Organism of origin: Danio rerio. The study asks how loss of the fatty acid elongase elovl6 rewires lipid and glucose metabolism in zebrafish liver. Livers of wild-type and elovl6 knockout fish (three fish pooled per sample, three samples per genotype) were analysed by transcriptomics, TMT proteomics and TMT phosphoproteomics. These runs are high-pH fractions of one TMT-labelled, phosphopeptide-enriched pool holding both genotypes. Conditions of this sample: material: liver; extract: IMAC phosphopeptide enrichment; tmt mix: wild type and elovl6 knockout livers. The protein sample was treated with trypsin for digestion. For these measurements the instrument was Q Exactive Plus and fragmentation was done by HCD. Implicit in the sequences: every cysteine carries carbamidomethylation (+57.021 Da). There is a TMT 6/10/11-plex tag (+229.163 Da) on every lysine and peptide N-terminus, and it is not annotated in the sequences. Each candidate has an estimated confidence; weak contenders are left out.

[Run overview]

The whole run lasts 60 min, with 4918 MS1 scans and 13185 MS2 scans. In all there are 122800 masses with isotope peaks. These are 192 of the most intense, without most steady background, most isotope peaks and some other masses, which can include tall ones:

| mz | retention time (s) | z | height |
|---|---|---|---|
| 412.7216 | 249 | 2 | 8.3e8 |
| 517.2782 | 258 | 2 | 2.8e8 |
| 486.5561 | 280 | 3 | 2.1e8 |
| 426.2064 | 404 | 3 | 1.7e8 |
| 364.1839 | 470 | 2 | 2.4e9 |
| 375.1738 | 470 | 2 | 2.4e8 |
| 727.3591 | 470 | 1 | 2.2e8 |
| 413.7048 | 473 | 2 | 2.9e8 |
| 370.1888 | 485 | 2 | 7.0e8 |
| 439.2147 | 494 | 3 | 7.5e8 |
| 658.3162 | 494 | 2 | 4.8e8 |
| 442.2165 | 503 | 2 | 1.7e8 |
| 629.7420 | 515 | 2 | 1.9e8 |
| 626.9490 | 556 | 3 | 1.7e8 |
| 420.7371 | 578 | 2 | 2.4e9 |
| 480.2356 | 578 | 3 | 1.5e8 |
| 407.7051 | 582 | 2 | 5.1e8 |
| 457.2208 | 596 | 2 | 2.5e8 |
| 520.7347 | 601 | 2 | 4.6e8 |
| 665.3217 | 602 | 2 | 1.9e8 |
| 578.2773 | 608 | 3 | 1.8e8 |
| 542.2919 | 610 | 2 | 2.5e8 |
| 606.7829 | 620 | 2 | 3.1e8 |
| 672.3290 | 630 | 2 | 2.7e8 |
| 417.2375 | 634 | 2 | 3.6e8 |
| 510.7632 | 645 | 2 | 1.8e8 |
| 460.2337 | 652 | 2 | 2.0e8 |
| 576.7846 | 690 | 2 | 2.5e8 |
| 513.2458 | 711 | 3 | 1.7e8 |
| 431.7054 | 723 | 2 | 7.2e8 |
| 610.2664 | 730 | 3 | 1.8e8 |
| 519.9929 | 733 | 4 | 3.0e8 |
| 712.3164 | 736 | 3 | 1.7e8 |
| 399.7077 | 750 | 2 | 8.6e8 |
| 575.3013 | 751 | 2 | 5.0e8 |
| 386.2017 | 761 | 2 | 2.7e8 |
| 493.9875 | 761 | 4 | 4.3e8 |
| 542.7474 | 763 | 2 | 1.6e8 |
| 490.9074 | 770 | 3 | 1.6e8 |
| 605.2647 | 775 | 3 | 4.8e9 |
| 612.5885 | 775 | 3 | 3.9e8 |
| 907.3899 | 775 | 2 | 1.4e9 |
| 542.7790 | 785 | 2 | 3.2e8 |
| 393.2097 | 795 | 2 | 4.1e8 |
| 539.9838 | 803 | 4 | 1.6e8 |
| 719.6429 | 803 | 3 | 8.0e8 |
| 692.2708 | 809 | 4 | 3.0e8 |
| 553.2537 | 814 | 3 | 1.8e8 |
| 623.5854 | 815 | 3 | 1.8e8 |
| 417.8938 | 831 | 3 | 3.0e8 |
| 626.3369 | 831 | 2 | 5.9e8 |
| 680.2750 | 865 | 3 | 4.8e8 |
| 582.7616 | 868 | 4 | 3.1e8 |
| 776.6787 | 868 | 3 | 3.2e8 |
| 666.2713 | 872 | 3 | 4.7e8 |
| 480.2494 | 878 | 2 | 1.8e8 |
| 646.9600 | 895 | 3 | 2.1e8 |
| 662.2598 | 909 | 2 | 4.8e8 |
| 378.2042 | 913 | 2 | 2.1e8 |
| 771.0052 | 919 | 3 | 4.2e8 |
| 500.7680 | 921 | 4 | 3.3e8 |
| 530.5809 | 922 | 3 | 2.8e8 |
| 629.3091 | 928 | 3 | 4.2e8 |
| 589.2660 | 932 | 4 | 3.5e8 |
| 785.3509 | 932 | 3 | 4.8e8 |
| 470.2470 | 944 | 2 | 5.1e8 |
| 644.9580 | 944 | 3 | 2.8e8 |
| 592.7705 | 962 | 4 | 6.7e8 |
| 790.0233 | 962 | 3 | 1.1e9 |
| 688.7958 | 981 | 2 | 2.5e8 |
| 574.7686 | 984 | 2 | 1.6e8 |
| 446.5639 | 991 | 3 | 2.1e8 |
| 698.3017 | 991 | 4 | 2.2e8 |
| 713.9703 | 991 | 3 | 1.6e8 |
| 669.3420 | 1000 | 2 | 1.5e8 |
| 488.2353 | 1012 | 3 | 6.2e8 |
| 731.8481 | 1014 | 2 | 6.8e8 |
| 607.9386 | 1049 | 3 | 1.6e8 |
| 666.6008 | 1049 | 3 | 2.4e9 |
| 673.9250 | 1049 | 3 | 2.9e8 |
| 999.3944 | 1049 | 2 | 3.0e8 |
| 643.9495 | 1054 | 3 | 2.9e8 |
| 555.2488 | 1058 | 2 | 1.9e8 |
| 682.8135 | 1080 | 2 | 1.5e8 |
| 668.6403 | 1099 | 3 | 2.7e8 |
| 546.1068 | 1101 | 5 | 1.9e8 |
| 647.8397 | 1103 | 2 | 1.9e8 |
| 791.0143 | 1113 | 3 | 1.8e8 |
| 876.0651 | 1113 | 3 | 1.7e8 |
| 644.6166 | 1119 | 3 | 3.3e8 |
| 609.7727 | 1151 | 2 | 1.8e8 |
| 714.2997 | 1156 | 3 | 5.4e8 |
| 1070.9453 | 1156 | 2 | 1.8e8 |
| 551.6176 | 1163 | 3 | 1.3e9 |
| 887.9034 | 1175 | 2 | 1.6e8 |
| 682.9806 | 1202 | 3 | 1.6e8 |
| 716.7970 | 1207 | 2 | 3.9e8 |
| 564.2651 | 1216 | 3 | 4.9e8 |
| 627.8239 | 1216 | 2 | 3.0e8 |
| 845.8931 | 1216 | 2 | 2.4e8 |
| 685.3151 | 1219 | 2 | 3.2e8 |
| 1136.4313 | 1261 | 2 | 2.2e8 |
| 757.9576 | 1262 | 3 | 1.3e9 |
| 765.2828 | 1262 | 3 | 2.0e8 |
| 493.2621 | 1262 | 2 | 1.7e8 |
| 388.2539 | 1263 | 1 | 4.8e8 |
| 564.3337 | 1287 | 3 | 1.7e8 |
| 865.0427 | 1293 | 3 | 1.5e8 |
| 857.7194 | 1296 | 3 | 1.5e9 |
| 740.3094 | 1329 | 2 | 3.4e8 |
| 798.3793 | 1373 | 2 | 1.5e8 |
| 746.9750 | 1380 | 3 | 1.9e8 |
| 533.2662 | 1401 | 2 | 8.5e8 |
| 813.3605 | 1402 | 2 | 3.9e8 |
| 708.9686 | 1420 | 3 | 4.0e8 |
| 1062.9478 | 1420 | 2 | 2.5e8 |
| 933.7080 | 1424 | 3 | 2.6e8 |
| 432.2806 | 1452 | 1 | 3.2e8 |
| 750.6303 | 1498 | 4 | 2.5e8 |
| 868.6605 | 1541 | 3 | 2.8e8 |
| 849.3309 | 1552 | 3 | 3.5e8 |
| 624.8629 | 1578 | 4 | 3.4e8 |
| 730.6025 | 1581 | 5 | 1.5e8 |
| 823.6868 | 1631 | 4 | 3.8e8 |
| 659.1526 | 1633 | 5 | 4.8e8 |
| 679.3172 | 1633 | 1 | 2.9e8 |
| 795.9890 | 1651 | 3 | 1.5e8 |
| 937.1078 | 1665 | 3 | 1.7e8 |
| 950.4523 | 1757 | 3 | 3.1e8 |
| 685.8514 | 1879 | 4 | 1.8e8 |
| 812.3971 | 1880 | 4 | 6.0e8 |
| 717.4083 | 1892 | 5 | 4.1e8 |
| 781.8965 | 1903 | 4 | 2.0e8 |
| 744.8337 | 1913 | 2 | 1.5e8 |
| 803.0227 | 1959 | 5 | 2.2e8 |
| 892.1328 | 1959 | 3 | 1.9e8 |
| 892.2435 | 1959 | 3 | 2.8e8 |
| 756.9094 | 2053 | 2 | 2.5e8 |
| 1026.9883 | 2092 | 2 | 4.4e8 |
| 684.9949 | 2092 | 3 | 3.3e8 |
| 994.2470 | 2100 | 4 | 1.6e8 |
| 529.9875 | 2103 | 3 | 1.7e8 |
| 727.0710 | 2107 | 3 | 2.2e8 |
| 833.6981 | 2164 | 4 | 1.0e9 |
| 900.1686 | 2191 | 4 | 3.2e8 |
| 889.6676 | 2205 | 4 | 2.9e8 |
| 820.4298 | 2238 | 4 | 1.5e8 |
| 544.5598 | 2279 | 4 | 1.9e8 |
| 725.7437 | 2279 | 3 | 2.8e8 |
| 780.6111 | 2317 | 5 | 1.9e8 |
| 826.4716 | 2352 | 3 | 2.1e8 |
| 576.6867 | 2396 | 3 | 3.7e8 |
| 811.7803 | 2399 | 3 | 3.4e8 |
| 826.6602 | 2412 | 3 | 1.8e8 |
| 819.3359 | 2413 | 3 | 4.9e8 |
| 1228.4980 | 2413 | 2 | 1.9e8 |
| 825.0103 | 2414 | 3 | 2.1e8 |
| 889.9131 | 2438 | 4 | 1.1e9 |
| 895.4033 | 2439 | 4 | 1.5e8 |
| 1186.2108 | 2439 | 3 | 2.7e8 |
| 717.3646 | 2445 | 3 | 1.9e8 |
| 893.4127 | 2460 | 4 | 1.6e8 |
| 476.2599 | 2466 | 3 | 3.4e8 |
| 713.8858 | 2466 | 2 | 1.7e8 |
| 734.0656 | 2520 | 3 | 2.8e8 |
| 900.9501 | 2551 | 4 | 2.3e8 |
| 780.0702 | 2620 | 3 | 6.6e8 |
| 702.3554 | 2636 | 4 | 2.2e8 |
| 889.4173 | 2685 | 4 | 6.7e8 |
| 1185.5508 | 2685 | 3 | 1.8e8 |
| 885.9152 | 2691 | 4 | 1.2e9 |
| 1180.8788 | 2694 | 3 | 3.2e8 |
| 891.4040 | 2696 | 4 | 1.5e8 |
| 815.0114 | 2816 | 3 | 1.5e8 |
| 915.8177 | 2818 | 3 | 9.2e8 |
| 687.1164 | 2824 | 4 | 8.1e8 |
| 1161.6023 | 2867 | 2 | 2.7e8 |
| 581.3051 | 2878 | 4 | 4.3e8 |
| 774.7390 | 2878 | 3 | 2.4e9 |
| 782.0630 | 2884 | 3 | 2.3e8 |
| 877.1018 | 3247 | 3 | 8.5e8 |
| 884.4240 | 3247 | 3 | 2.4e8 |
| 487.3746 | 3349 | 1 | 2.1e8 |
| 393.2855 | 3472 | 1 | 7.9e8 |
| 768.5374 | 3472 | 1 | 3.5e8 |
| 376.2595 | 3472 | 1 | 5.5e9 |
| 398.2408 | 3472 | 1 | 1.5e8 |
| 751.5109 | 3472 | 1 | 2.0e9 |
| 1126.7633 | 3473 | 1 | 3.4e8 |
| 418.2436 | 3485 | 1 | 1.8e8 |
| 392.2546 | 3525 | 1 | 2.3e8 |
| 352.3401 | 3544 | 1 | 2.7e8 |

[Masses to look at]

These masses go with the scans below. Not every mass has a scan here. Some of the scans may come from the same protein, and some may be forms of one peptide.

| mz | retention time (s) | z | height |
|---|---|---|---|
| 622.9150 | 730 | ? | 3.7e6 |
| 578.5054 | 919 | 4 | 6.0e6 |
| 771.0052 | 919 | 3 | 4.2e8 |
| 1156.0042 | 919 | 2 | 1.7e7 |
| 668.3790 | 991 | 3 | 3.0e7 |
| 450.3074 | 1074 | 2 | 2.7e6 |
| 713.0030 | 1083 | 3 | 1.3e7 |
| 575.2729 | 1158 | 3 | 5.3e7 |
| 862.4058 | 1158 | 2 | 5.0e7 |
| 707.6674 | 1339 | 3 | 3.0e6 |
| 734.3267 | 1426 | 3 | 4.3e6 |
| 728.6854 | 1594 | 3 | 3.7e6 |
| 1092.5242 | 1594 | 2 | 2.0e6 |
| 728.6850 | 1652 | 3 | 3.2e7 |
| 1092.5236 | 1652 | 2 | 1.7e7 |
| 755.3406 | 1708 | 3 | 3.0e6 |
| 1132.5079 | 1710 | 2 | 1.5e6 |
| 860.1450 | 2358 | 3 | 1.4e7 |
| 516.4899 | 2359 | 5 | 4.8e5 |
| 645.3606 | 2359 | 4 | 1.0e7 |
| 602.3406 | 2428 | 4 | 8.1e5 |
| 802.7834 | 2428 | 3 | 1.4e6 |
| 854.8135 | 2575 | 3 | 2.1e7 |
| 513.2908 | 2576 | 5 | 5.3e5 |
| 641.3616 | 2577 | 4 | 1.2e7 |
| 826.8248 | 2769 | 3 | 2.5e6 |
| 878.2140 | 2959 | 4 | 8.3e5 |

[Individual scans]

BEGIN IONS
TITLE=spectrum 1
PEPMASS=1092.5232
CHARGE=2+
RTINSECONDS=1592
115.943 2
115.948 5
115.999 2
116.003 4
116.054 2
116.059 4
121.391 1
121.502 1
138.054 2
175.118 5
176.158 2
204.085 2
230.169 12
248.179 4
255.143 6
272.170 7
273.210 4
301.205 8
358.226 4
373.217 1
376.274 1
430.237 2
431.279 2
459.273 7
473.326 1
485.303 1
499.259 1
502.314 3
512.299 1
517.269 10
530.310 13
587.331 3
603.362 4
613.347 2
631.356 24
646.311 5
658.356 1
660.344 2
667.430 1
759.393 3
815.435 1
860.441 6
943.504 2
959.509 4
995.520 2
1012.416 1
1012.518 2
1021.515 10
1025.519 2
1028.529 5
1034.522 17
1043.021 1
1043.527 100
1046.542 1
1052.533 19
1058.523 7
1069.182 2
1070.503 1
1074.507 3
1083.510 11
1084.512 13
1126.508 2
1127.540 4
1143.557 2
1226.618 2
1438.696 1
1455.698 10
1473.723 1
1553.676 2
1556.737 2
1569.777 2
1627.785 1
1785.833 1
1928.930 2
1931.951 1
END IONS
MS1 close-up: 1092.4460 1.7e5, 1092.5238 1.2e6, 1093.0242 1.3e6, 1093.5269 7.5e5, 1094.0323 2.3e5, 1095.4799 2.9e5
Proposed sequence: AGTATPSQDS(+79.97)VTLESGTPR
ID confidence: confident, 99%
Assignments: y1 175.118 | y2 272.170 | y3 373.217 | y4 430.237 | y5 517.269 | y6 646.311 | y7 759.393 | y8 860.441 | y9 959.509 | y10 1126.508 | y14 1553.676 | b1 301.205 | b2 358.226 | b3 459.273 | b4 530.310 | b5 631.356 | b7 815.435 | b8 943.504 | b9 1058.523 | y2-NH3 255.143 | y5-H2O 499.259 | y10-H3PO4 1028.529 | y11-H3PO4 1143.557 | y14-H3PO4 1455.698 | y15-H3PO4 1556.737 | y16-H3PO4 1627.785 | y18-H3PO4 1785.833 | b4-H2O 512.299 | b5-H2O 613.347 | b10-H3PO4 1127.540 | b11-H3PO4 1226.618 | b14-H3PO4 1569.777 | a1 273.210 | a3 431.279 | a4 502.314 | a5 603.362 | precursor-H3PO4(2+) 1043.527 | precursor-H2O(2+) 1083.510 | whole tag 230.169

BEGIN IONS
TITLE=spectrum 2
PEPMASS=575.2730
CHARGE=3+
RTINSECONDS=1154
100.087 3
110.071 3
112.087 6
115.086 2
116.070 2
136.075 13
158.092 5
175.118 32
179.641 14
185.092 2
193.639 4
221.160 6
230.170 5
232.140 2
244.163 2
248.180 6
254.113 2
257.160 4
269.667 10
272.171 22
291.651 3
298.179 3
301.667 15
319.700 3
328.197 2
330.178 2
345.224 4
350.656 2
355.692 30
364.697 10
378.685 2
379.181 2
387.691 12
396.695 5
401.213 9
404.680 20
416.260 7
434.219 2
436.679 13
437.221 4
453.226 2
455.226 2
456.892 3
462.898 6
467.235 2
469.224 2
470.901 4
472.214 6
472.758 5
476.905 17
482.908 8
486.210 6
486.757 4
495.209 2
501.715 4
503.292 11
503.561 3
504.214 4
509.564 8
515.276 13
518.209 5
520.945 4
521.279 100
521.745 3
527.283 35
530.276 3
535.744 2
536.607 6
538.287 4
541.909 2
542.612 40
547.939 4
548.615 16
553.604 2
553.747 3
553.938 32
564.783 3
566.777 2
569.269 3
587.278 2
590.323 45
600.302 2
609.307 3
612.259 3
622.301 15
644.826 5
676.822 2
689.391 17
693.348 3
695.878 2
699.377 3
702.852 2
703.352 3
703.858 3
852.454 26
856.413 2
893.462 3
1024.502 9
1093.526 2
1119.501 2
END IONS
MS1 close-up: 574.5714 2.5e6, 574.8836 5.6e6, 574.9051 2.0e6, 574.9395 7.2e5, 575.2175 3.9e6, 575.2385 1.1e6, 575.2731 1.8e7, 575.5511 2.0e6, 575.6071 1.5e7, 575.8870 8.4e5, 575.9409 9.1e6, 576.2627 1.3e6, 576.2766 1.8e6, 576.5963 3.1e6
Proposed sequence: RM(+15.99)S(+79.97)GDYVSSAAVR
ID confidence: confident, 99%
Assignments: y1 175.118 | y3 345.224 | y4 416.260 | y5 503.292 | y6 590.323 | y7 689.391 | y8 852.454 | y10 1024.502 | b1(2+) 193.639 | b3(2+) 350.656 | b5(2+) 436.679 | b6(2+) 518.209 | y1-NH3 158.092 | y2-NH3 257.160 | y3-NH3 328.197 | y11-H3PO4 1093.526 | b3-H3PO4(2+) 301.667 | b4-H3PO4(2+) 330.178 | b5-H3PO4(2+) 387.691 | b6-H3PO4(2+) 469.224 | b11-H3PO4(2+) 676.822 | precursor-H3PO4(3+) 542.612 | precursor-CH4SO(3+) 553.938 | precursor-H2O(3+) 569.269 | immonium R-NH3 112.087 | immonium Y 136.075 | whole tag 230.170

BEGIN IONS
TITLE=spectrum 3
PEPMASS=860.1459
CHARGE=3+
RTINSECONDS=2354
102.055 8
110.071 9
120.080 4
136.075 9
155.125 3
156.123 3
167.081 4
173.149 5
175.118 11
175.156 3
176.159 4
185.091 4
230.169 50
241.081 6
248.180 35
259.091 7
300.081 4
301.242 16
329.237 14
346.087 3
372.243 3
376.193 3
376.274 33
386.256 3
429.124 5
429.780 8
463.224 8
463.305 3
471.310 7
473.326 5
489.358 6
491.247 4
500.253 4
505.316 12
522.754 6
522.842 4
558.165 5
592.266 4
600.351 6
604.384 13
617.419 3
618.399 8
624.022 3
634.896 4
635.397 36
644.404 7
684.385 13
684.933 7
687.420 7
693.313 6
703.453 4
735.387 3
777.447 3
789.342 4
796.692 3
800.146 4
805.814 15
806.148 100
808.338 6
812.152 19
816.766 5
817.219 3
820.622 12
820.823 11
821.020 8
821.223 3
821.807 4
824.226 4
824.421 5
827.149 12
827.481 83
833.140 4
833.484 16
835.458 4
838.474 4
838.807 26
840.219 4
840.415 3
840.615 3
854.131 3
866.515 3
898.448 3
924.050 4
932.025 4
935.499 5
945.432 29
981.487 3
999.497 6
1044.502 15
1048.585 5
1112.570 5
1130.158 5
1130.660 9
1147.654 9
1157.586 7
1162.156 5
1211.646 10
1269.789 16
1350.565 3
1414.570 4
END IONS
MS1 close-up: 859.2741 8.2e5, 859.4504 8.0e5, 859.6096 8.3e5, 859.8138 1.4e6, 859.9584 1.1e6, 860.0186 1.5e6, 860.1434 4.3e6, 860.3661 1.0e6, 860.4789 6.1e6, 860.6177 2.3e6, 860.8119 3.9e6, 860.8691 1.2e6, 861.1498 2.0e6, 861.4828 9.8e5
Proposed sequence: VGM(+15.99)TTYTIVPQKS(+79.97)LEK
ID confidence: confident, 99%
Assignments: y1 376.274 | y2 505.316 | y3 618.399 | y7(2+) 684.385 | b1 329.237 | b2 386.256 | b5 735.387 | b6 898.448 | b7 999.497 | b8 1112.570 | b9 1211.646 | y4-H3PO4 687.420 | y5-H3PO4(2+) 522.842 | y7-H3PO4 1269.789 | y7-H3PO4(2+) 635.397 | y8-H3PO4(2+) 684.933 | y12-H3PO4(2+) 924.050 | b7-CH4SO 935.499 | b7-H2O 981.487 | b8-CH4SO 1048.585 | b9-CH4SO 1147.654 | b13-H3PO4(2+) 932.025 | a1 301.242 | precursor-H3PO4(3+) 827.481 | precursor-CH4SO(3+) 838.807 | precursor-H2O(3+) 854.131 | immonium E 102.055 | immonium Y 136.075 | whole tag 230.169

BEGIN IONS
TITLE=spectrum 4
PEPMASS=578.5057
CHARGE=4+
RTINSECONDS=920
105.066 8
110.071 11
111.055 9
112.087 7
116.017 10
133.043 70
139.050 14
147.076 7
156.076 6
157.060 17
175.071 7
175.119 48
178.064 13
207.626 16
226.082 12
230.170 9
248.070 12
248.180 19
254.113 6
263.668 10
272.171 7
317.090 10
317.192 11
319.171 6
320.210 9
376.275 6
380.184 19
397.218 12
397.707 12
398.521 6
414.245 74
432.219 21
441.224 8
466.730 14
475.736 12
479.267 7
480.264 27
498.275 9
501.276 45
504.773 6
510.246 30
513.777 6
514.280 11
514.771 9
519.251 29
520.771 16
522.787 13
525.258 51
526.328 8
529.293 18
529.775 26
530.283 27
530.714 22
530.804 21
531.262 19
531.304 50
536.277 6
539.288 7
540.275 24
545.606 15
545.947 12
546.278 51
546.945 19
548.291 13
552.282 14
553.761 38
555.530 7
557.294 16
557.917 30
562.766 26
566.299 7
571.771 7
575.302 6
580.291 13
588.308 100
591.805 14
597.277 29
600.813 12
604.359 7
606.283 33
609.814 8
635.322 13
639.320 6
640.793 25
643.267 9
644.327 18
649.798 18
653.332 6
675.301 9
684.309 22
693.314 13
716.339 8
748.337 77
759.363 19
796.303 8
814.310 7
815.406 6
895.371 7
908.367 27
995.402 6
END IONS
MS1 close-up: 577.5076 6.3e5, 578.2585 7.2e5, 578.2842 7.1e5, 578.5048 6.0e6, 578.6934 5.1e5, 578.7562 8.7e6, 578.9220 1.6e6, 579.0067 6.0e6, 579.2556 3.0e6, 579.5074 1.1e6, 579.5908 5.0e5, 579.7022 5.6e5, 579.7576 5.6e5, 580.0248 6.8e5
Proposed sequence: RAS(+79.97)IGSSSSSSSCCSSPAAR
ID confidence: confident, 98%
Assignments: y1 175.119 | y3 317.192 | y4 414.245 | y4(2+) 207.626 | y5 501.276 | y6 588.308 | y7 748.337 | y8 908.367 | y9 995.402 | b5(2+) 397.707 | b6(2+) 441.224 | b9(2+) 571.771 | y4-NH3 397.218 | b3-H3PO4 526.328 | b3-H3PO4(2+) 263.668 | b4-H3PO4(2+) 320.210 | b6-H2O(2+) 432.219 | b7-H2O(2+) 475.736 | b8-H3PO4(2+) 479.267 | b8-H2O(2+) 519.251 | b9-H3PO4(2+) 522.787 | b9-H2O(2+) 562.766 | b10-H3PO4(2+) 566.299 | b10-H2O(2+) 606.283 | b11-H3PO4(2+) 609.814 | b11-H2O(2+) 649.798 | b12-H3PO4(2+) 653.332 | b12-H2O(2+) 693.314 | immonium R-NH3 112.087 | immonium C(cam) 133.043 | whole tag 230.170

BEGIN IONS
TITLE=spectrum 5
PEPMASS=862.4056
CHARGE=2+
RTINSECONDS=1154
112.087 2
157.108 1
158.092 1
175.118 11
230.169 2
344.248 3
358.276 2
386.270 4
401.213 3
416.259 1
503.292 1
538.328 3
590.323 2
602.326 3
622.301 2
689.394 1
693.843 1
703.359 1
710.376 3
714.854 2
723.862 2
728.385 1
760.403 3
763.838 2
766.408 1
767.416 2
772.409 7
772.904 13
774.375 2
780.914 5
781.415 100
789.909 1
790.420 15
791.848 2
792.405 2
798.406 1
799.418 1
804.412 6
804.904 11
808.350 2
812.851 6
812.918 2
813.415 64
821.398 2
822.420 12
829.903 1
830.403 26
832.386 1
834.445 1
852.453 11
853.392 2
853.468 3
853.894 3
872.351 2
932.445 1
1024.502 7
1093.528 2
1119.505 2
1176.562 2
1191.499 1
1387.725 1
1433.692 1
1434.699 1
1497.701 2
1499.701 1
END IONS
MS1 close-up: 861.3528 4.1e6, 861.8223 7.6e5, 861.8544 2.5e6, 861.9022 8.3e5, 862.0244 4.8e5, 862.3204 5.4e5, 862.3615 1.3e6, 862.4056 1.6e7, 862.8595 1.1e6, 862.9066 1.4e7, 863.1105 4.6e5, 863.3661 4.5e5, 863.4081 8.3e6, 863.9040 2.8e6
The same neutral mass as scan 2, at another charge and at about the same time. Shared peaks include scan 2's y1, y4, y5, y6, y7, y8 and y10.
Proposed sequence: RM(+15.99)S(+79.97)GDYVSSAAVR
ID confidence: confident, 99%
Assignments: y1 175.118 | y4 416.259 | y5 503.292 | y6 590.323 | y7 689.394 | y8 852.453 | y10 1024.502 | y11 1191.499 | b1 386.270 | b5 872.351 | y1-H2O 157.108 | y1-NH3 158.092 | y8-H2O 834.445 | y11-H3PO4 1093.528 | b3-H3PO4 602.326 | b5-H3PO4 774.375 | b5-CH4SO 808.350 | a1 358.276 | precursor-H3PO4(2+) 813.415 | precursor-CH4SO(2+) 830.403 | precursor-H2O(2+) 853.392 | precursor-NH3(2+) 853.894 | immonium R-NH3 112.087 | whole tag 230.169

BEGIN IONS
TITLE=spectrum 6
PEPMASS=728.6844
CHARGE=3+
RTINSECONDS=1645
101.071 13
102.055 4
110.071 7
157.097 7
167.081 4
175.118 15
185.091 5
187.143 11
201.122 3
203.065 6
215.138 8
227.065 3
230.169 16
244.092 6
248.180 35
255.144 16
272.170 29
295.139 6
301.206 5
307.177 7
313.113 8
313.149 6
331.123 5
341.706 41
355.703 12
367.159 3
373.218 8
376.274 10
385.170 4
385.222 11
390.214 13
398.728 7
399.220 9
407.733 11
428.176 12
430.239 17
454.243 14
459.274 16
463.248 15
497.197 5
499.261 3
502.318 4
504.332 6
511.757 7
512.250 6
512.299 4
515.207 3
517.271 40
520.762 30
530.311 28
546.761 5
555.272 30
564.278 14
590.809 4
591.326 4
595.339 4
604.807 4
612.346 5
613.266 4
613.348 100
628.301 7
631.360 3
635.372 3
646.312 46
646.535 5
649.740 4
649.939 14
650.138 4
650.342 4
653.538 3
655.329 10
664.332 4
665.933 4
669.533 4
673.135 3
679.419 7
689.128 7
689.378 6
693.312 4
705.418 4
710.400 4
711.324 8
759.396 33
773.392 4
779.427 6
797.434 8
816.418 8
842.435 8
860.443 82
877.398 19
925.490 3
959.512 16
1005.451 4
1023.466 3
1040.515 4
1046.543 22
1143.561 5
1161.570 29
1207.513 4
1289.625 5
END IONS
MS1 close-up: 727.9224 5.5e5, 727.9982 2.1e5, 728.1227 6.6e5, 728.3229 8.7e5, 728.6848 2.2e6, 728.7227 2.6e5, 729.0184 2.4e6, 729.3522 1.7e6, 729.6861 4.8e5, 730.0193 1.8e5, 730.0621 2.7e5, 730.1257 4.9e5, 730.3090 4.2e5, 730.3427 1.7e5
The same neutral mass as scan 1, in a different charge state. A modification may sit on another residue here, which would move the fragments between the two sites. The peaks in common include scan 1's y2, y3, y4, y5, y6, y7, y8 and y9.
Proposed sequence: AGTAT(+79.97)PSQDSVTLESGTPR
ID confidence: confident, 99%
Assignments: y1 175.118 | y2 272.170 | y3 373.218 | y4 430.239 | y5 517.271 | y6 646.312 | y7 759.396 | y8 860.443 | y9 959.512 | y10 1046.543 | y11 1161.570 | y12 1289.625 | b1 301.206 | b3 459.274 | b4 530.311 | b5 711.324 | b8 1023.466 | y2-NH3 255.144 | y5-H2O 499.261 | y6-H2O 628.301 | y8-H2O 842.435 | y11-H2O 1143.561 | b4-H2O 512.299 | b5-H3PO4 613.348 | b5-H2O 693.312 | b6-H3PO4 710.400 | b7-H3PO4 797.434 | b7-H2O 877.398 | b8-H3PO4 925.490 | b8-H2O 1005.451 | b9-H3PO4 1040.515 | b10-H2O 1207.513 | a4 502.318 | internal PS-CO 157.097 | internal PS-H2O 167.081 | internal PS 185.091 | internal TL-CO 187.143 | internal VT 201.122 | internal DS 203.065 | internal TL 215.138 | internal QD 244.092 | internal PSQ-H2O 295.139 | internal SQD-H2O 313.113 | internal PSQ 313.149 | internal SQD 331.123 | internal PSQD 428.176 | internal PSQDS 515.207 | immonium Q 101.071 | immonium E 102.055 | whole tag 230.169

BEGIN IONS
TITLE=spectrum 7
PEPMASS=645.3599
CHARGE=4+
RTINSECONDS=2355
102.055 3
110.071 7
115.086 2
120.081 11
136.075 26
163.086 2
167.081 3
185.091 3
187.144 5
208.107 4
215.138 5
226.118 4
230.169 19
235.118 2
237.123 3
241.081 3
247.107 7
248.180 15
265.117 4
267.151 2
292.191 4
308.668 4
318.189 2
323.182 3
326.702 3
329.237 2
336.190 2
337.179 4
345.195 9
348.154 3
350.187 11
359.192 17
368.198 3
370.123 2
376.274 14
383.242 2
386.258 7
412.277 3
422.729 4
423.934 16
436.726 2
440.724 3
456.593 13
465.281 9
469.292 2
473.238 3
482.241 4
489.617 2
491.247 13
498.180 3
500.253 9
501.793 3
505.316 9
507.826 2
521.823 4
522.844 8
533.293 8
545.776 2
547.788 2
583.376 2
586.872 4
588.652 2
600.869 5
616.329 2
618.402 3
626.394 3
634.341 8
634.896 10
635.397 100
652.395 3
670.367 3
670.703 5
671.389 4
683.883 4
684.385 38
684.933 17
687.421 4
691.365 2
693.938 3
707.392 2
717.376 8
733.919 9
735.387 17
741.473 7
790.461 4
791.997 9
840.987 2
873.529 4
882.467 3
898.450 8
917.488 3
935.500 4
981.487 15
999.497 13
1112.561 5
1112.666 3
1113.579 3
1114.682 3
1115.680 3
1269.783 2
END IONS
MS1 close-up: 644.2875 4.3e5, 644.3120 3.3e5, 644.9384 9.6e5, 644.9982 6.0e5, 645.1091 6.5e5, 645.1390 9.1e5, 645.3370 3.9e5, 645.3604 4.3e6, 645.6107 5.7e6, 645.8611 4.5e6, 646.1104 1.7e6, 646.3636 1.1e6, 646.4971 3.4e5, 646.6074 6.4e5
Same neutral mass as scan 3, at another charge and at about the same time. Recurring here: scan 3's b2, b5, b6, b7, y1, y2, y3 and y7(2+).
Proposed sequence: VGM(+15.99)TTYTIVPQKS(+79.97)LEK
ID confidence: confident, 99%
Assignments: y1 376.274 | y2 505.316 | y3 618.402 | y7(2+) 684.385 | y7(3+) 456.593 | y8(2+) 733.919 | y8(3+) 489.617 | y9(2+) 790.461 | y10(2+) 840.987 | b1 329.237 | b2 386.258 | b3 533.293 | b4 634.341 | b5 735.387 | b6 898.450 | b7 999.497 | y4-H3PO4 687.421 | y5-H3PO4(2+) 522.844 | y6-H3PO4(2+) 586.872 | y7-H3PO4 1269.783 | y7-H3PO4(2+) 635.397 | y8-H3PO4(2+) 684.933 | y9-H3PO4(2+) 741.473 | y10-H3PO4(2+) 791.997 | y11-H3PO4(2+) 873.529 | b3-CH4SO 469.292 | b4-H2O 616.329 | b5-CH4SO 671.389 | b5-H2O 717.376 | b7-CH4SO 935.500 | b7-H2O 981.487 | a5 707.392 | internal TI-CO 187.144 | internal TI 215.138 | internal PQ 226.118 | internal TY-CO 237.123 | internal TY-H2O 247.107 | internal TY 265.117 | internal PQK 583.376 | immonium E 102.055 | immonium Y 136.075 | whole tag 230.169

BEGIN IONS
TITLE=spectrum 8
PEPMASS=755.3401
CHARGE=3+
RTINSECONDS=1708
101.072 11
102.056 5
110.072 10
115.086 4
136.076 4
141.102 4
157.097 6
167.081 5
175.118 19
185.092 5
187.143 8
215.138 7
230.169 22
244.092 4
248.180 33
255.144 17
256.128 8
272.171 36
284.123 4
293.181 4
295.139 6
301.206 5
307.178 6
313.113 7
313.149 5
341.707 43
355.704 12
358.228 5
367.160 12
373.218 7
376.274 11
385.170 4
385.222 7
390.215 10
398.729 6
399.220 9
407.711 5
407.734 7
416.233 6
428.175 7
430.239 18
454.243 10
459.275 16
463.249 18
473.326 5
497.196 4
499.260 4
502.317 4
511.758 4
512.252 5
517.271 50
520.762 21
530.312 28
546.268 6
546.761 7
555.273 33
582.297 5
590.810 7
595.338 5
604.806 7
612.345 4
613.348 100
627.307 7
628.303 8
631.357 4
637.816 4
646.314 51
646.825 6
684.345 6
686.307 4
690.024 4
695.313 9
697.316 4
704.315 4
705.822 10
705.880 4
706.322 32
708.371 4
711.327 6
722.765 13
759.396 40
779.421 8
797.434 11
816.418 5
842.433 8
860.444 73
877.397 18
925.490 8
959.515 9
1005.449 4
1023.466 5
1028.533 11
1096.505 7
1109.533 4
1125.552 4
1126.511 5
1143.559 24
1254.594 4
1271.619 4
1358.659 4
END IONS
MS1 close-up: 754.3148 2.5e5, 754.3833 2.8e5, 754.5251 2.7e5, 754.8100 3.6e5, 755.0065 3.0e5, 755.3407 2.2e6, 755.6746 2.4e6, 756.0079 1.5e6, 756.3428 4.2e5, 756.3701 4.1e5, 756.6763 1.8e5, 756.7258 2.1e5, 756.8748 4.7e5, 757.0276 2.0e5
Against scan 1, the neutral mass is about 79.97 Da heavier. Shared peaks include that scan's y3, y4, y5, y6, y7, y8, y9 and y10. Moved by the same mass: scan 1's b5 to 711.327, b8 to 1023.466.
Proposed sequence: AGTAT(+79.97)PSQDS(+79.97)VTLESGTPR
ID confidence: confident, 99%
Assignments: y1 175.118 | y2 272.171 | y3 373.218 | y4 430.239 | y5 517.271 | y6 646.314 | y7 759.396 | y8 860.444 | y9 959.515 | y10 1126.511 | b1 301.206 | b2 358.228 | b3 459.275 | b4 530.312 | b5 711.327 | b8 1023.466 | y2-NH3 255.144 | y5-H2O 499.260 | y6-H2O 628.303 | y8-H2O 842.433 | y10-H3PO4 1028.533 | y11-H3PO4 1143.559 | y12-H3PO4 1271.619 | y13-H3PO4 1358.659 | b5-H3PO4 613.348 | b7-H3PO4 797.434 | b7-H2O 877.397 | b8-H3PO4 925.490 | b8-H2O 1005.449 | a4 502.317 | internal PS-CO 157.097 | internal PS-H2O 167.081 | internal PS 185.092 | internal TL-CO 187.143 | internal TL 215.138 | internal QD 244.092 | internal GTP 256.128 | internal PSQ-H2O 295.139 | internal PSQ 313.149 | internal PSQD 428.175 | immonium Q 101.072 | immonium E 102.056 | whole tag 230.169

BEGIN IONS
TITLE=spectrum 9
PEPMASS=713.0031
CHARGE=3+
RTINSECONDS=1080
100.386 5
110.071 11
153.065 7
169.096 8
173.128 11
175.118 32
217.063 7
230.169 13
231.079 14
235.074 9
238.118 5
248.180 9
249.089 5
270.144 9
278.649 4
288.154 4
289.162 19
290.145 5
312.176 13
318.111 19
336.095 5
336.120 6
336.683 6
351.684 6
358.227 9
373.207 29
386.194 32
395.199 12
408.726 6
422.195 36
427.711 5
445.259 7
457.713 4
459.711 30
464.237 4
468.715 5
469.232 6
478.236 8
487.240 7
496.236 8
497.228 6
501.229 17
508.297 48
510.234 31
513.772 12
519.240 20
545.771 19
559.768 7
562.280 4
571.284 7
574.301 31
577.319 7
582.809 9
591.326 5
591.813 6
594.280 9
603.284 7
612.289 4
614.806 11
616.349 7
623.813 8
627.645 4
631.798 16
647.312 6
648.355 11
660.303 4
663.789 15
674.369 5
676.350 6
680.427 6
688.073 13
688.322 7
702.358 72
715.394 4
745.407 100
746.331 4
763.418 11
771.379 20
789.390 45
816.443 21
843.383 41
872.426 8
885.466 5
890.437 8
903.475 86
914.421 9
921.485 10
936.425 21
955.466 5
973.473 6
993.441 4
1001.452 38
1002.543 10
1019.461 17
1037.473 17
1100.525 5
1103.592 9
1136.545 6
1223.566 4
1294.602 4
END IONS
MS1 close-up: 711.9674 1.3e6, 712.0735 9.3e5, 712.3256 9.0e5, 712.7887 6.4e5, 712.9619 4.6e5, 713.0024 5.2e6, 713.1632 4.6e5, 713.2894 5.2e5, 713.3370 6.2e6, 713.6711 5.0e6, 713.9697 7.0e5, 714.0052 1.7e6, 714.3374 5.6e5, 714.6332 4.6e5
Proposed sequence: QSEQSM(+15.99)TVSAPAS(+79.97)PVHR
ID confidence: confident, 99%
Assignments: y1 175.118 | y2 312.176 | y4 508.297 | y6 746.331 | y7 843.383 | y7(2+) 422.195 | y8 914.421 | y8(2+) 457.713 | y9 1001.452 | y9(2+) 501.229 | y10 1100.525 | b1 358.227 | b2 445.259 | b3 574.301 | b4 702.358 | b5 789.390 | b6 936.425 | b7 1037.473 | b8 1136.545 | b9 1223.566 | b10 1294.602 | y5-H3PO4 577.319 | y5-H3PO4(2+) 289.162 | y6-H3PO4 648.355 | y7-H3PO4 745.407 | y7-H3PO4(2+) 373.207 | y8-H3PO4 816.443 | y8-H3PO4(2+) 408.726 | y9-H3PO4 903.475 | y10-H3PO4 1002.543 | y11-H3PO4 1103.592 | b5-H2O 771.379 | b6-CH4SO 872.426 | b7-CH4SO 973.473 | b7-H2O 1019.461 | a4 674.369 | internal AP 169.096 | internal SM(+15.99)-H2O 217.063 | internal M(+15.99)T-H2O 231.079 | internal SM(+15.99) 235.074 | internal M(+15.99)T 249.089 | internal TVS-H2O 270.144 | internal TVS 288.154 | internal SM(+15.99)T-H2O 318.111 | internal PAS(+79.97) 336.095 | internal SM(+15.99)T 336.120 | immonium H 110.071 | whole tag 230.169

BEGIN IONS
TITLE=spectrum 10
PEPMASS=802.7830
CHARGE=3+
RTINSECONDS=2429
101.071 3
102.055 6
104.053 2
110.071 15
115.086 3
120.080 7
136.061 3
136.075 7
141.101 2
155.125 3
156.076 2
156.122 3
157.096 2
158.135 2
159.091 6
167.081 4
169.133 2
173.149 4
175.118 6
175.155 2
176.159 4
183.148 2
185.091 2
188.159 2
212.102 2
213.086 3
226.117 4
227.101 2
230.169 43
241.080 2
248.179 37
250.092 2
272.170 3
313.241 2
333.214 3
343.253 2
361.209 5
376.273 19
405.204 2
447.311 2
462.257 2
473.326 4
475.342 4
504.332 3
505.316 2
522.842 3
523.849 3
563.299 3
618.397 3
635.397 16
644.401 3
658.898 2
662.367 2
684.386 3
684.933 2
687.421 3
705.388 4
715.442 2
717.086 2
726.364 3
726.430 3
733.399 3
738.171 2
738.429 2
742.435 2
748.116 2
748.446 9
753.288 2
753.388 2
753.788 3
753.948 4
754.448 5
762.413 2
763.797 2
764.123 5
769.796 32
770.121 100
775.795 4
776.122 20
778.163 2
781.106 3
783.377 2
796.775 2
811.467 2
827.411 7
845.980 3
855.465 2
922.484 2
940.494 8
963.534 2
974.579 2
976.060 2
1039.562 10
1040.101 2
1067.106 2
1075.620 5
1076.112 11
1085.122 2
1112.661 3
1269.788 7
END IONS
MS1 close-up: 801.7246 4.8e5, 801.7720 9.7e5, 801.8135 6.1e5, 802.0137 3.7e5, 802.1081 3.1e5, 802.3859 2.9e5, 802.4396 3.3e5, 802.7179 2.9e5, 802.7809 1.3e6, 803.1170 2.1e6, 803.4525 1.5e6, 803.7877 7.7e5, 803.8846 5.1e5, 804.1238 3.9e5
Against scan 7, this peptide measures about 172.08 Da lighter. Recurring here: that scan's y1, y2, y3 and y7(2+). Shifted by that mass: scan 7's b3 to 361.209 (b1 here), b4 to 462.257 (b2 here), b5 to 563.299 (b3 here), b6 to 726.364 (b4 here), b7 to 827.411 (b5 here).
Proposed sequence: MTTYTIVPQKS(+79.97)LEK
ID confidence: confident, 99%
Assignments: y1 376.273 | y2 505.316 | y3 618.397 | y7(2+) 684.386 | b1 361.209 | b2 462.257 | b3 563.299 | b4 726.364 | b5 827.411 | b6 940.494 | b7 1039.562 | b10(2+) 811.467 | y4-H3PO4 687.421 | y5-H3PO4(2+) 522.842 | y7-H3PO4 1269.788 | y7-H3PO4(2+) 635.397 | y8-H3PO4(2+) 684.933 | y13-H3PO4(2+) 974.579 | b6-H2O 922.484 | b11-H3PO4(2+) 845.980 | a1 333.214 | precursor-H3PO4(3+) 770.121 | precursor-H2O(3+) 796.775 | immonium Q 101.071 | immonium E 102.055 | immonium M 104.053 | immonium Y 136.075 | whole tag 230.169

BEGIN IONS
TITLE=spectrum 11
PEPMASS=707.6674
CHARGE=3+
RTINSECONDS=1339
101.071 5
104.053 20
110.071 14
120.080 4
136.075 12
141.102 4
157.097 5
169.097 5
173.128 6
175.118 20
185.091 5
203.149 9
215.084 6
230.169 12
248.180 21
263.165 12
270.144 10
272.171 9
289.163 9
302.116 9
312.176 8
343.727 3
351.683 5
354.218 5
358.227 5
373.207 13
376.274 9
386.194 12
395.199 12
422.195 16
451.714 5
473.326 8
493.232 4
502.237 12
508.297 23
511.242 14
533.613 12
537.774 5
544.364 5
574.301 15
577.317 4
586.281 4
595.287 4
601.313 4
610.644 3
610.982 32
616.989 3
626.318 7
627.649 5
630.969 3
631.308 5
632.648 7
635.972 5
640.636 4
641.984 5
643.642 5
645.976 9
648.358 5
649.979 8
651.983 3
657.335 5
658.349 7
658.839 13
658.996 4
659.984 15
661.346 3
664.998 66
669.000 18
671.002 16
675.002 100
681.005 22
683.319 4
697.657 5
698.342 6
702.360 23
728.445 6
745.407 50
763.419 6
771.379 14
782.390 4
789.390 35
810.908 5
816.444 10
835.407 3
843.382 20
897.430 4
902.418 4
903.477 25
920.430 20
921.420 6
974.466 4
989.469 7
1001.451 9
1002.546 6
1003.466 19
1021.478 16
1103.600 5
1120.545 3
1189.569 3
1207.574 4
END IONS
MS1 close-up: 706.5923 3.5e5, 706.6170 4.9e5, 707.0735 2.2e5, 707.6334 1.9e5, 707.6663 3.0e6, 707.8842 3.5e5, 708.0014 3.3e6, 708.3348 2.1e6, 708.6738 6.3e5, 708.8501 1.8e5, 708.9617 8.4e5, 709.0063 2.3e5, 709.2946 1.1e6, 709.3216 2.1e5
Relative to scan 9, this peptide measures about 16.01 Da lighter. The peaks in common include scan 9's b4, b5, y1, y2, y4, y7, y7(2+) and y9. Shifted by that mass: that scan's b6 to 920.430, b7 to 1021.478, b8 to 1120.545, b9 to 1207.574.
Proposed sequence: QSEQSMTVSAPAS(+79.97)PVHR
ID confidence: fairly confident, 90%
Assignments: y1 175.118 | y2 312.176 | y4 508.297 | y7 843.382 | y7(2+) 422.195 | y9 1001.451 | b1 358.227 | b3 574.301 | b4 702.360 | b5 789.390 | b6 920.430 | b7 1021.478 | b8 1120.545 | b9 1207.574 | y5-H3PO4 577.317 | y5-H3PO4(2+) 289.163 | y6-H3PO4 648.358 | y7-H3PO4 745.407 | y7-H3PO4(2+) 373.207 | y8-H3PO4 816.444 | y9-H3PO4 903.477 | y10-H3PO4 1002.546 | y11-H3PO4 1103.600 | b5-H2O 771.379 | b6-H2O 902.418 | b7-H2O 1003.466 | b9-H2O 1189.569 | internal AP-CO 141.102 | internal AP 169.097 | immonium Q 101.071 | immonium M 104.053 | immonium H 110.071 | whole tag 230.169

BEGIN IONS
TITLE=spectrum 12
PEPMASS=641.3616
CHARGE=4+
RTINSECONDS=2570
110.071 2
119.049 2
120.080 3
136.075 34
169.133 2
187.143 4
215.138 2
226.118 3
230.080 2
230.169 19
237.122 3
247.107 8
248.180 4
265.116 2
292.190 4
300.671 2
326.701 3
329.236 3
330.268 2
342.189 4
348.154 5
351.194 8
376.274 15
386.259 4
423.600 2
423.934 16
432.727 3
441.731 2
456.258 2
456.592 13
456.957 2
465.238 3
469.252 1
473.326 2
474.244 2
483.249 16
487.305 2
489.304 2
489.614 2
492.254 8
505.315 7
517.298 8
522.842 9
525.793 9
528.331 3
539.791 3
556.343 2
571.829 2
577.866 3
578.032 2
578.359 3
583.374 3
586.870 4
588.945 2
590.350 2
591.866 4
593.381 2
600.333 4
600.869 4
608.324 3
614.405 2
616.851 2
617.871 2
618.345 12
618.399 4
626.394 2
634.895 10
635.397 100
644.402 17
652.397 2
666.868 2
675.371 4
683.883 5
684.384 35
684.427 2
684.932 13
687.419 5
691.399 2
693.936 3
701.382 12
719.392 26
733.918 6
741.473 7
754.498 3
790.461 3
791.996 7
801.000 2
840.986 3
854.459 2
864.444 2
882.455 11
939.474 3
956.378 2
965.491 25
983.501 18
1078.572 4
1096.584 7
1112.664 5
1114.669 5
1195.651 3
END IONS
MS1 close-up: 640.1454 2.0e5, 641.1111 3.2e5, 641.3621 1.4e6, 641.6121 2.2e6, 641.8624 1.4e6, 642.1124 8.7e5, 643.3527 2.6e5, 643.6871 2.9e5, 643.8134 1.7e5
Against scan 7, the neutral mass is about 15.99 Da lighter. Recurring here: scan 7's y2, y3, y7(2+), y7(3+), y8(2+), y8(3+), y9(2+) and y10(2+). Shifted by that mass: scan 7's b3 to 517.298, b4 to 618.345, b5 to 719.392, b6 to 882.455, b7 to 983.501.
Proposed sequence: VGMTTYTIVPQKS(+79.97)LEK
ID confidence: confident, 99%
Assignments: y1 376.274 | y2 505.315 | y3 618.399 | y5(2+) 571.829 | y7(2+) 684.384 | y7(3+) 456.592 | y8(2+) 733.918 | y8(3+) 489.614 | y9(2+) 790.461 | y10(2+) 840.986 | b1 329.236 | b2 386.259 | b3 517.298 | b4 618.345 | b5 719.392 | b6 882.455 | b7 983.501 | b8 1096.584 | b9 1195.651 | y2-H2O 487.305 | y4-H3PO4 687.419 | y5-H3PO4(2+) 522.842 | y6-H3PO4(2+) 586.870 | y7-H3PO4(2+) 635.397 | y8-H3PO4(2+) 684.932 | y9-H3PO4(2+) 741.473 | y10-H3PO4(2+) 791.996 | b4-H2O 600.333 | b5-H2O 701.382 | b6-H2O 864.444 | b7-H2O 965.491 | b8-H2O 1078.572 | a3 489.304 | a4 590.350 | a5 691.399 | a6 854.459 | internal TI-CO 187.143 | internal TI 215.138 | internal PQ 226.118 | internal TY-CO 237.122 | internal TY-H2O 247.107 | internal TY 265.116 | internal PQK 583.374 | immonium Y 136.075 | whole tag 230.169

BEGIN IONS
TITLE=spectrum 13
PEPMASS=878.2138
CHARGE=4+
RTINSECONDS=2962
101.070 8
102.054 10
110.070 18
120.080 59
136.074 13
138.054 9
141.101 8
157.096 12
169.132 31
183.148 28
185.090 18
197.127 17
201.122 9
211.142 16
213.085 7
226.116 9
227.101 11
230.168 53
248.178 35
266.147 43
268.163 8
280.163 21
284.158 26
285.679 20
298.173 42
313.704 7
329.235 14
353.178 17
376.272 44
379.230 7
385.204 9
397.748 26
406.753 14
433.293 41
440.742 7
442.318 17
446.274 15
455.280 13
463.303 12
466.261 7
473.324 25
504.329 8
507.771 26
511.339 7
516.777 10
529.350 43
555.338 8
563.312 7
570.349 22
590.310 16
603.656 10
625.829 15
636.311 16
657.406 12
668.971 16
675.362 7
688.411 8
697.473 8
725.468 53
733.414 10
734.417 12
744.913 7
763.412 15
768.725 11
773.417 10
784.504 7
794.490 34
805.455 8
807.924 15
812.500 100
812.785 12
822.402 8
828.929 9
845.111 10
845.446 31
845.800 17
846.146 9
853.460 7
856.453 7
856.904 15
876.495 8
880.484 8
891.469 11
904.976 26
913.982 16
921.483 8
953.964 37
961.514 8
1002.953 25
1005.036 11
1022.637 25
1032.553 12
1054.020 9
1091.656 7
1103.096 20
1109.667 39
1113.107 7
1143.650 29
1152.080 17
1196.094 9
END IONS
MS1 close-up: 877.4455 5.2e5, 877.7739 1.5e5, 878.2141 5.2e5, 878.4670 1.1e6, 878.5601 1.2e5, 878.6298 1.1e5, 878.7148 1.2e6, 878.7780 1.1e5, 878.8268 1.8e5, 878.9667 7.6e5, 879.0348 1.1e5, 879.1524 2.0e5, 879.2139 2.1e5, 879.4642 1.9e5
Proposed sequence: VISPVSPISPVSLPPS(+79.97)PTRS(+79.97)EIFYHGK
ID confidence: leaning, 65%
Could also be: VISPVSPISPVSLPPS(+79.97)PT(+79.97)RSEIFYHGK, doubtful, 30%
Same sequence; the site is what is uncertain.
Assignments, assuming the first: y1 376.272 | y2 433.293 | y3 570.349 | y3(2+) 285.679 | y4 733.414 | y5 880.484 | y5(2+) 440.742 | y11(2+) 822.402 | y14(2+) 1002.953 | y14(3+) 668.971 | b1 329.235 | b2 442.318 | b3 529.350 | b5 725.468 | b6 812.500 | b8 1022.637 | b9 1109.667 | y11-H3PO4(2+) 773.417 | y14-H3PO4(2+) 953.964 | y16-H3PO4(2+) 1054.020 | y18-H3PO4(2+) 1152.080 | b3-H2O 511.339 | b6-H2O 794.490 | b9-H2O 1091.656 | a5 697.473 | a6 784.504 | internal SP-CO 157.096 | internal PV-CO 169.132 | internal PI-CO 183.148 | internal SP 185.090 | internal PV 197.127 | internal IS 201.122 | internal PI 211.142 | internal SPV-H2O 266.147 | internal ISP-H2O 280.163 | internal SPV 284.158 | internal ISP 298.173 | internal SPIS 385.204 | immonium E 102.054 | immonium H 110.070 | immonium F 120.080 | immonium Y 136.074 | whole tag 230.168

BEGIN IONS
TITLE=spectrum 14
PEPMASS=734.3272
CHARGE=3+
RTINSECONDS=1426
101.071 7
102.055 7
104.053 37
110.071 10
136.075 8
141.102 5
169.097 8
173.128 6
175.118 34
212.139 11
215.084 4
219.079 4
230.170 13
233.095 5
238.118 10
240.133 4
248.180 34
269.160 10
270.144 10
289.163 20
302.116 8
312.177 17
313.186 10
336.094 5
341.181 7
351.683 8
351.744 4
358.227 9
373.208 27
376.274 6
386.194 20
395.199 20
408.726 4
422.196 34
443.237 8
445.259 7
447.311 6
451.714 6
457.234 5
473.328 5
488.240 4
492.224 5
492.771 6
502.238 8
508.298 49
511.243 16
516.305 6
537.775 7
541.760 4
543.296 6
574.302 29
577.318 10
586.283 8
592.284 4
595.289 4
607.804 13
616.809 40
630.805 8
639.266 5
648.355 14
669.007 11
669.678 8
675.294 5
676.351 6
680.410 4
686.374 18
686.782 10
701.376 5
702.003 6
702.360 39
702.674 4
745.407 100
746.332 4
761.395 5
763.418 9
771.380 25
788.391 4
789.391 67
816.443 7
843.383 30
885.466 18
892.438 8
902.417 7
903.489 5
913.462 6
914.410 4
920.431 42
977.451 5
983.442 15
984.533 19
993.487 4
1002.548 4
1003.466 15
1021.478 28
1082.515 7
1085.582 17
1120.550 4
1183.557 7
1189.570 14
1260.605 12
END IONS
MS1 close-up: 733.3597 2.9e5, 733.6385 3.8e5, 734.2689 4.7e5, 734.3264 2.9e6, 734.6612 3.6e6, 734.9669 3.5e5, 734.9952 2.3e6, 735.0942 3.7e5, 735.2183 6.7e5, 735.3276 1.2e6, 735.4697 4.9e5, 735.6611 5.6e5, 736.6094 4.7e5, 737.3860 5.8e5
Compared with scan 11, this peptide measures about 79.98 Da heavier. The peaks in common include scan 11's b6, b7, b8, y1, y2, y4, y7 and y7(2+).
Proposed sequence: QSEQSMTVS(+79.97)APAS(+79.97)PVHR
ID confidence: confident, 99%
Assignments: y1 175.118 | y2 312.177 | y4 508.298 | y5 675.294 | y6 746.332 | y7 843.383 | y7(2+) 422.196 | b1 358.227 | b2 445.259 | b3 574.302 | b4 702.360 | b5 789.391 | b6 920.431 | b7 1021.478 | b8 1120.550 | y5-H3PO4 577.318 | y5-H3PO4(2+) 289.163 | y6-H3PO4 648.355 | y7-H3PO4 745.407 | y7-H3PO4(2+) 373.208 | y8-H3PO4 816.443 | y8-H3PO4(2+) 408.726 | y9-H3PO4 983.442 | y9-H3PO4(2+) 492.224 | y10-H3PO4 1082.515 | y10-H3PO4(2+) 541.760 | y11-H3PO4 1183.557 | y11-H3PO4(2+) 592.284 | b5-H2O 771.380 | b6-H2O 902.417 | b7-H2O 1003.466 | b9-H3PO4 1189.570 | b10-H3PO4 1260.605 | a5 761.395 | a6 892.438 | a7 993.487 | internal AP-CO 141.102 | internal AP 169.097 | internal MT-H2O 215.084 | internal SM 219.079 | internal MT 233.095 | internal APA 240.133 | internal S(+79.97)AP 336.094 | immonium Q 101.071 | immonium E 102.055 | immonium M 104.053 | immonium H 110.071 | whole tag 230.170

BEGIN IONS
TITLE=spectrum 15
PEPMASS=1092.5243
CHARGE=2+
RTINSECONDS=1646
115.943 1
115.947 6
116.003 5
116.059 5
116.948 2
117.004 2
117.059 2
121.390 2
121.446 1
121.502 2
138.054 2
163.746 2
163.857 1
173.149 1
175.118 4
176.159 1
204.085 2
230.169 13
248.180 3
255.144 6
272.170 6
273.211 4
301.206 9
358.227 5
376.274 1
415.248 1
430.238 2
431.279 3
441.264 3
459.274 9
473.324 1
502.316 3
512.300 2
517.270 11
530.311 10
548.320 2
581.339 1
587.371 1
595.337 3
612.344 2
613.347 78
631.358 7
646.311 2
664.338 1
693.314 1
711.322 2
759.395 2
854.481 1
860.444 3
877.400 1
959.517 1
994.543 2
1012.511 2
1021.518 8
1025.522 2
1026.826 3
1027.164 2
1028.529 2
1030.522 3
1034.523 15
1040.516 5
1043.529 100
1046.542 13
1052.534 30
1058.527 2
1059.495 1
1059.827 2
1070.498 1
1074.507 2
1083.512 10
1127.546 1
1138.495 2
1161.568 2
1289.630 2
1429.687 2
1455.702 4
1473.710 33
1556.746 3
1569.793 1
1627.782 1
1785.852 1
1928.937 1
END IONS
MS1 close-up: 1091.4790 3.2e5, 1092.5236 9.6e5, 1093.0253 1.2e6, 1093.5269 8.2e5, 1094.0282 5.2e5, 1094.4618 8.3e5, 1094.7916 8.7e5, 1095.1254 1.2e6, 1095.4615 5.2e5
Same precursor as scan 1. A modification may sit on another residue here, which would move the fragments between the two sites. Recurring here: that scan's y1, y2, y4, y5, y6, y7, y8 and y9.
Proposed sequence: AGTAT(+79.97)PSQDSVTLESGTPR
ID confidence: confident, 99%
Assignments: y1 175.118 | y2 272.170 | y4 430.238 | y5 517.270 | y6 646.311 | y7 759.395 | y8 860.444 | y9 959.517 | y10 1046.542 | y11 1161.568 | y12 1289.630 | y14 1473.710 | b1 301.206 | b2 358.227 | b3 459.274 | b4 530.311 | b5 711.322 | b9 1138.495 | y2-NH3 255.144 | y10-H2O 1028.529 | y14-H2O 1455.702 | y15-H3PO4 1556.746 | y16-H3PO4 1627.782 | y18-H3PO4 1785.852 | b3-H2O 441.264 | b4-H2O 512.300 | b5-H3PO4 613.347 | b5-H2O 693.314 | b7-H2O 877.400 | b9-H3PO4 1040.516 | b10-H3PO4 1127.546 | b14-H3PO4 1569.793 | a1 273.211 | a3 431.279 | a4 502.316 | precursor-H3PO4(2+) 1043.529 | precursor-H2O(2+) 1083.512 | whole tag 230.169

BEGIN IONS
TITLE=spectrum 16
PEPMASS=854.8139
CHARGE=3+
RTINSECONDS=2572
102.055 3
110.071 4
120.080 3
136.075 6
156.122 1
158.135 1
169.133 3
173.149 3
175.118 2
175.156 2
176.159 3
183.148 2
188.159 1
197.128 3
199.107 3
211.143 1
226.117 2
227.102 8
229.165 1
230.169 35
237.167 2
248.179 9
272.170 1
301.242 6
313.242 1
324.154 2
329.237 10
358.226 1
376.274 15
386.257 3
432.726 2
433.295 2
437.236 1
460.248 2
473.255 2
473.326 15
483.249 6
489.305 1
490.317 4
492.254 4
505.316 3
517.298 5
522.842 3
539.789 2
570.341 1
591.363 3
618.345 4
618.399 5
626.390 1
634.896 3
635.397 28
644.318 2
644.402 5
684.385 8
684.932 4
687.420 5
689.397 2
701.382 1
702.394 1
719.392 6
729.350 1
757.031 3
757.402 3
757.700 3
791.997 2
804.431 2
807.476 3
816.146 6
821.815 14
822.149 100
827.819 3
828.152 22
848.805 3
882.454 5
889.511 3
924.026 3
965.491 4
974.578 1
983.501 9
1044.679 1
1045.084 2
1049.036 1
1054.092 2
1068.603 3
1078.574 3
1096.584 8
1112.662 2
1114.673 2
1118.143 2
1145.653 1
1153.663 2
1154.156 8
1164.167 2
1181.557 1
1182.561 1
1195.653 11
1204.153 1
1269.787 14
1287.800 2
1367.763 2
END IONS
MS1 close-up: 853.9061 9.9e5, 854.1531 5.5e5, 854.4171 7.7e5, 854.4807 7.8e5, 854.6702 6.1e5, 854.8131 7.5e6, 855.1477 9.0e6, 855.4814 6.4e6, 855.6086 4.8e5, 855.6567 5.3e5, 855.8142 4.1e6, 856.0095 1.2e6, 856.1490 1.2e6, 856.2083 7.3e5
Same neutral mass as scan 12, in a different charge state and at about the same time. Recurring here: scan 12's b6, b7, b8, b9, y1, y2, y3 and y7(2+).
Proposed sequence: VGMTTYTIVPQKS(+79.97)LEK
ID confidence: confident, 99%
Assignments: y1 376.274 | y2 505.316 | y3 618.399 | y7 1367.763 | y7(2+) 684.385 | b1 329.237 | b2 386.257 | b3 517.298 | b4 618.345 | b5 719.392 | b6 882.454 | b7 983.501 | b8 1096.584 | b9 1195.653 | b12(2+) 889.511 | y4-H3PO4 687.420 | y5-H3PO4 1044.679 | y5-H3PO4(2+) 522.842 | y7-H3PO4 1269.787 | y7-H3PO4(2+) 635.397 | y8-H3PO4(2+) 684.932 | y10-H3PO4(2+) 791.997 | y13-H3PO4(2+) 974.578 | y15-H3PO4(2+) 1068.603 | b5-H2O 701.382 | b7-H2O 965.491 | b8-H2O 1078.574 | b13-H3PO4(2+) 924.026 | b15-H3PO4(2+) 1045.084 | a1 301.242 | a3 489.305 | precursor-H3PO4(3+) 822.149 | precursor-H2O(3+) 848.805 | internal VP-CO 169.133 | internal VP 197.128 | internal PQ 226.117 | immonium E 102.055 | immonium Y 136.075 | whole tag 230.169

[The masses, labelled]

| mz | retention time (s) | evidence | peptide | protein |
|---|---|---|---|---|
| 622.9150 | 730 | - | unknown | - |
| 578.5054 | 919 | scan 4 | RAS(+79.97)IGSSSSSSSCCSSPAAR | cobll1b |
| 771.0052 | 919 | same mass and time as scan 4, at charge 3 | RAS(+79.97)IGSSSSSSSCCSSPAAR | cobll1b |
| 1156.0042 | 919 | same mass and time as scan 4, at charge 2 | RAS(+79.97)IGSSSSSSSCCSSPAAR | cobll1b |
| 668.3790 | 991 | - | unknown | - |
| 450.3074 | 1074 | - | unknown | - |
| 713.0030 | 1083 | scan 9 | QSEQSM(+15.99)TVSAPAS(+79.97)PVHR | cobll1b |
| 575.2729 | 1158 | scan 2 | RM(+15.99)S(+79.97)GDYVSSAAVR | cobll1b |
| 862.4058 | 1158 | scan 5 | RM(+15.99)S(+79.97)GDYVSSAAVR | cobll1b |
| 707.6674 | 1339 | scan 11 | QSEQSMTVSAPAS(+79.97)PVHR | cobll1b |
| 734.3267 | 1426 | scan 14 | QSEQSMTVS(+79.97)APAS(+79.97)PVHR | cobll1b |
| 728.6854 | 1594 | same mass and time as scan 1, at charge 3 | AGTATPSQDS(+79.97)VTLESGTPR | cobll1b |
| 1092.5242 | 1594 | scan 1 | AGTATPSQDS(+79.97)VTLESGTPR | cobll1b |
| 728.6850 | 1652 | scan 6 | AGTAT(+79.97)PSQDSVTLESGTPR | cobll1b |
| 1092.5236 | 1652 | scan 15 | AGTAT(+79.97)PSQDSVTLESGTPR | cobll1b |
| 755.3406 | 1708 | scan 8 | AGTAT(+79.97)PSQDS(+79.97)VTLESGTPR | cobll1b |
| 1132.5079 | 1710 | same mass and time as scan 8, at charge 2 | AGTAT(+79.97)PSQDS(+79.97)VTLESGTPR | cobll1b |
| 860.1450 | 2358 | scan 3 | VGM(+15.99)TTYTIVPQKS(+79.97)LEK | cobll1b |
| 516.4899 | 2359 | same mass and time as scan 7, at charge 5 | VGM(+15.99)TTYTIVPQKS(+79.97)LEK | cobll1b |
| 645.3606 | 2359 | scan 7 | VGM(+15.99)TTYTIVPQKS(+79.97)LEK | cobll1b |
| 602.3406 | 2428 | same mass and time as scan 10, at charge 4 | MTTYTIVPQKS(+79.97)LEK | cobll1b |
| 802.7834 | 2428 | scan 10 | MTTYTIVPQKS(+79.97)LEK | cobll1b |
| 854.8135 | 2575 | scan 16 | VGMTTYTIVPQKS(+79.97)LEK | cobll1b |
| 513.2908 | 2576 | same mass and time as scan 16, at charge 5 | VGMTTYTIVPQKS(+79.97)LEK | cobll1b |
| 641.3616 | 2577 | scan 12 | VGMTTYTIVPQKS(+79.97)LEK | cobll1b |
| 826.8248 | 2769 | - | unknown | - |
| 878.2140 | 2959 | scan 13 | VISPVSPISPVSLPPS(+79.97)PTRS(+79.97)EIFYHGK (site uncertain) | cobll1b |

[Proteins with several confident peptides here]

- Scans 1, 2, 3, 4, 5, 6, 7, 8, 9, 10, 11, 12, 13, 14, 15 and 16: 7 peptides of Cordon-bleu protein-like 1b (cobll1b, A0A8M6Z2T6). These scans cover residues 244-270, 293-309, 465-483, 682-697 and 864-896 of its 1089 residues.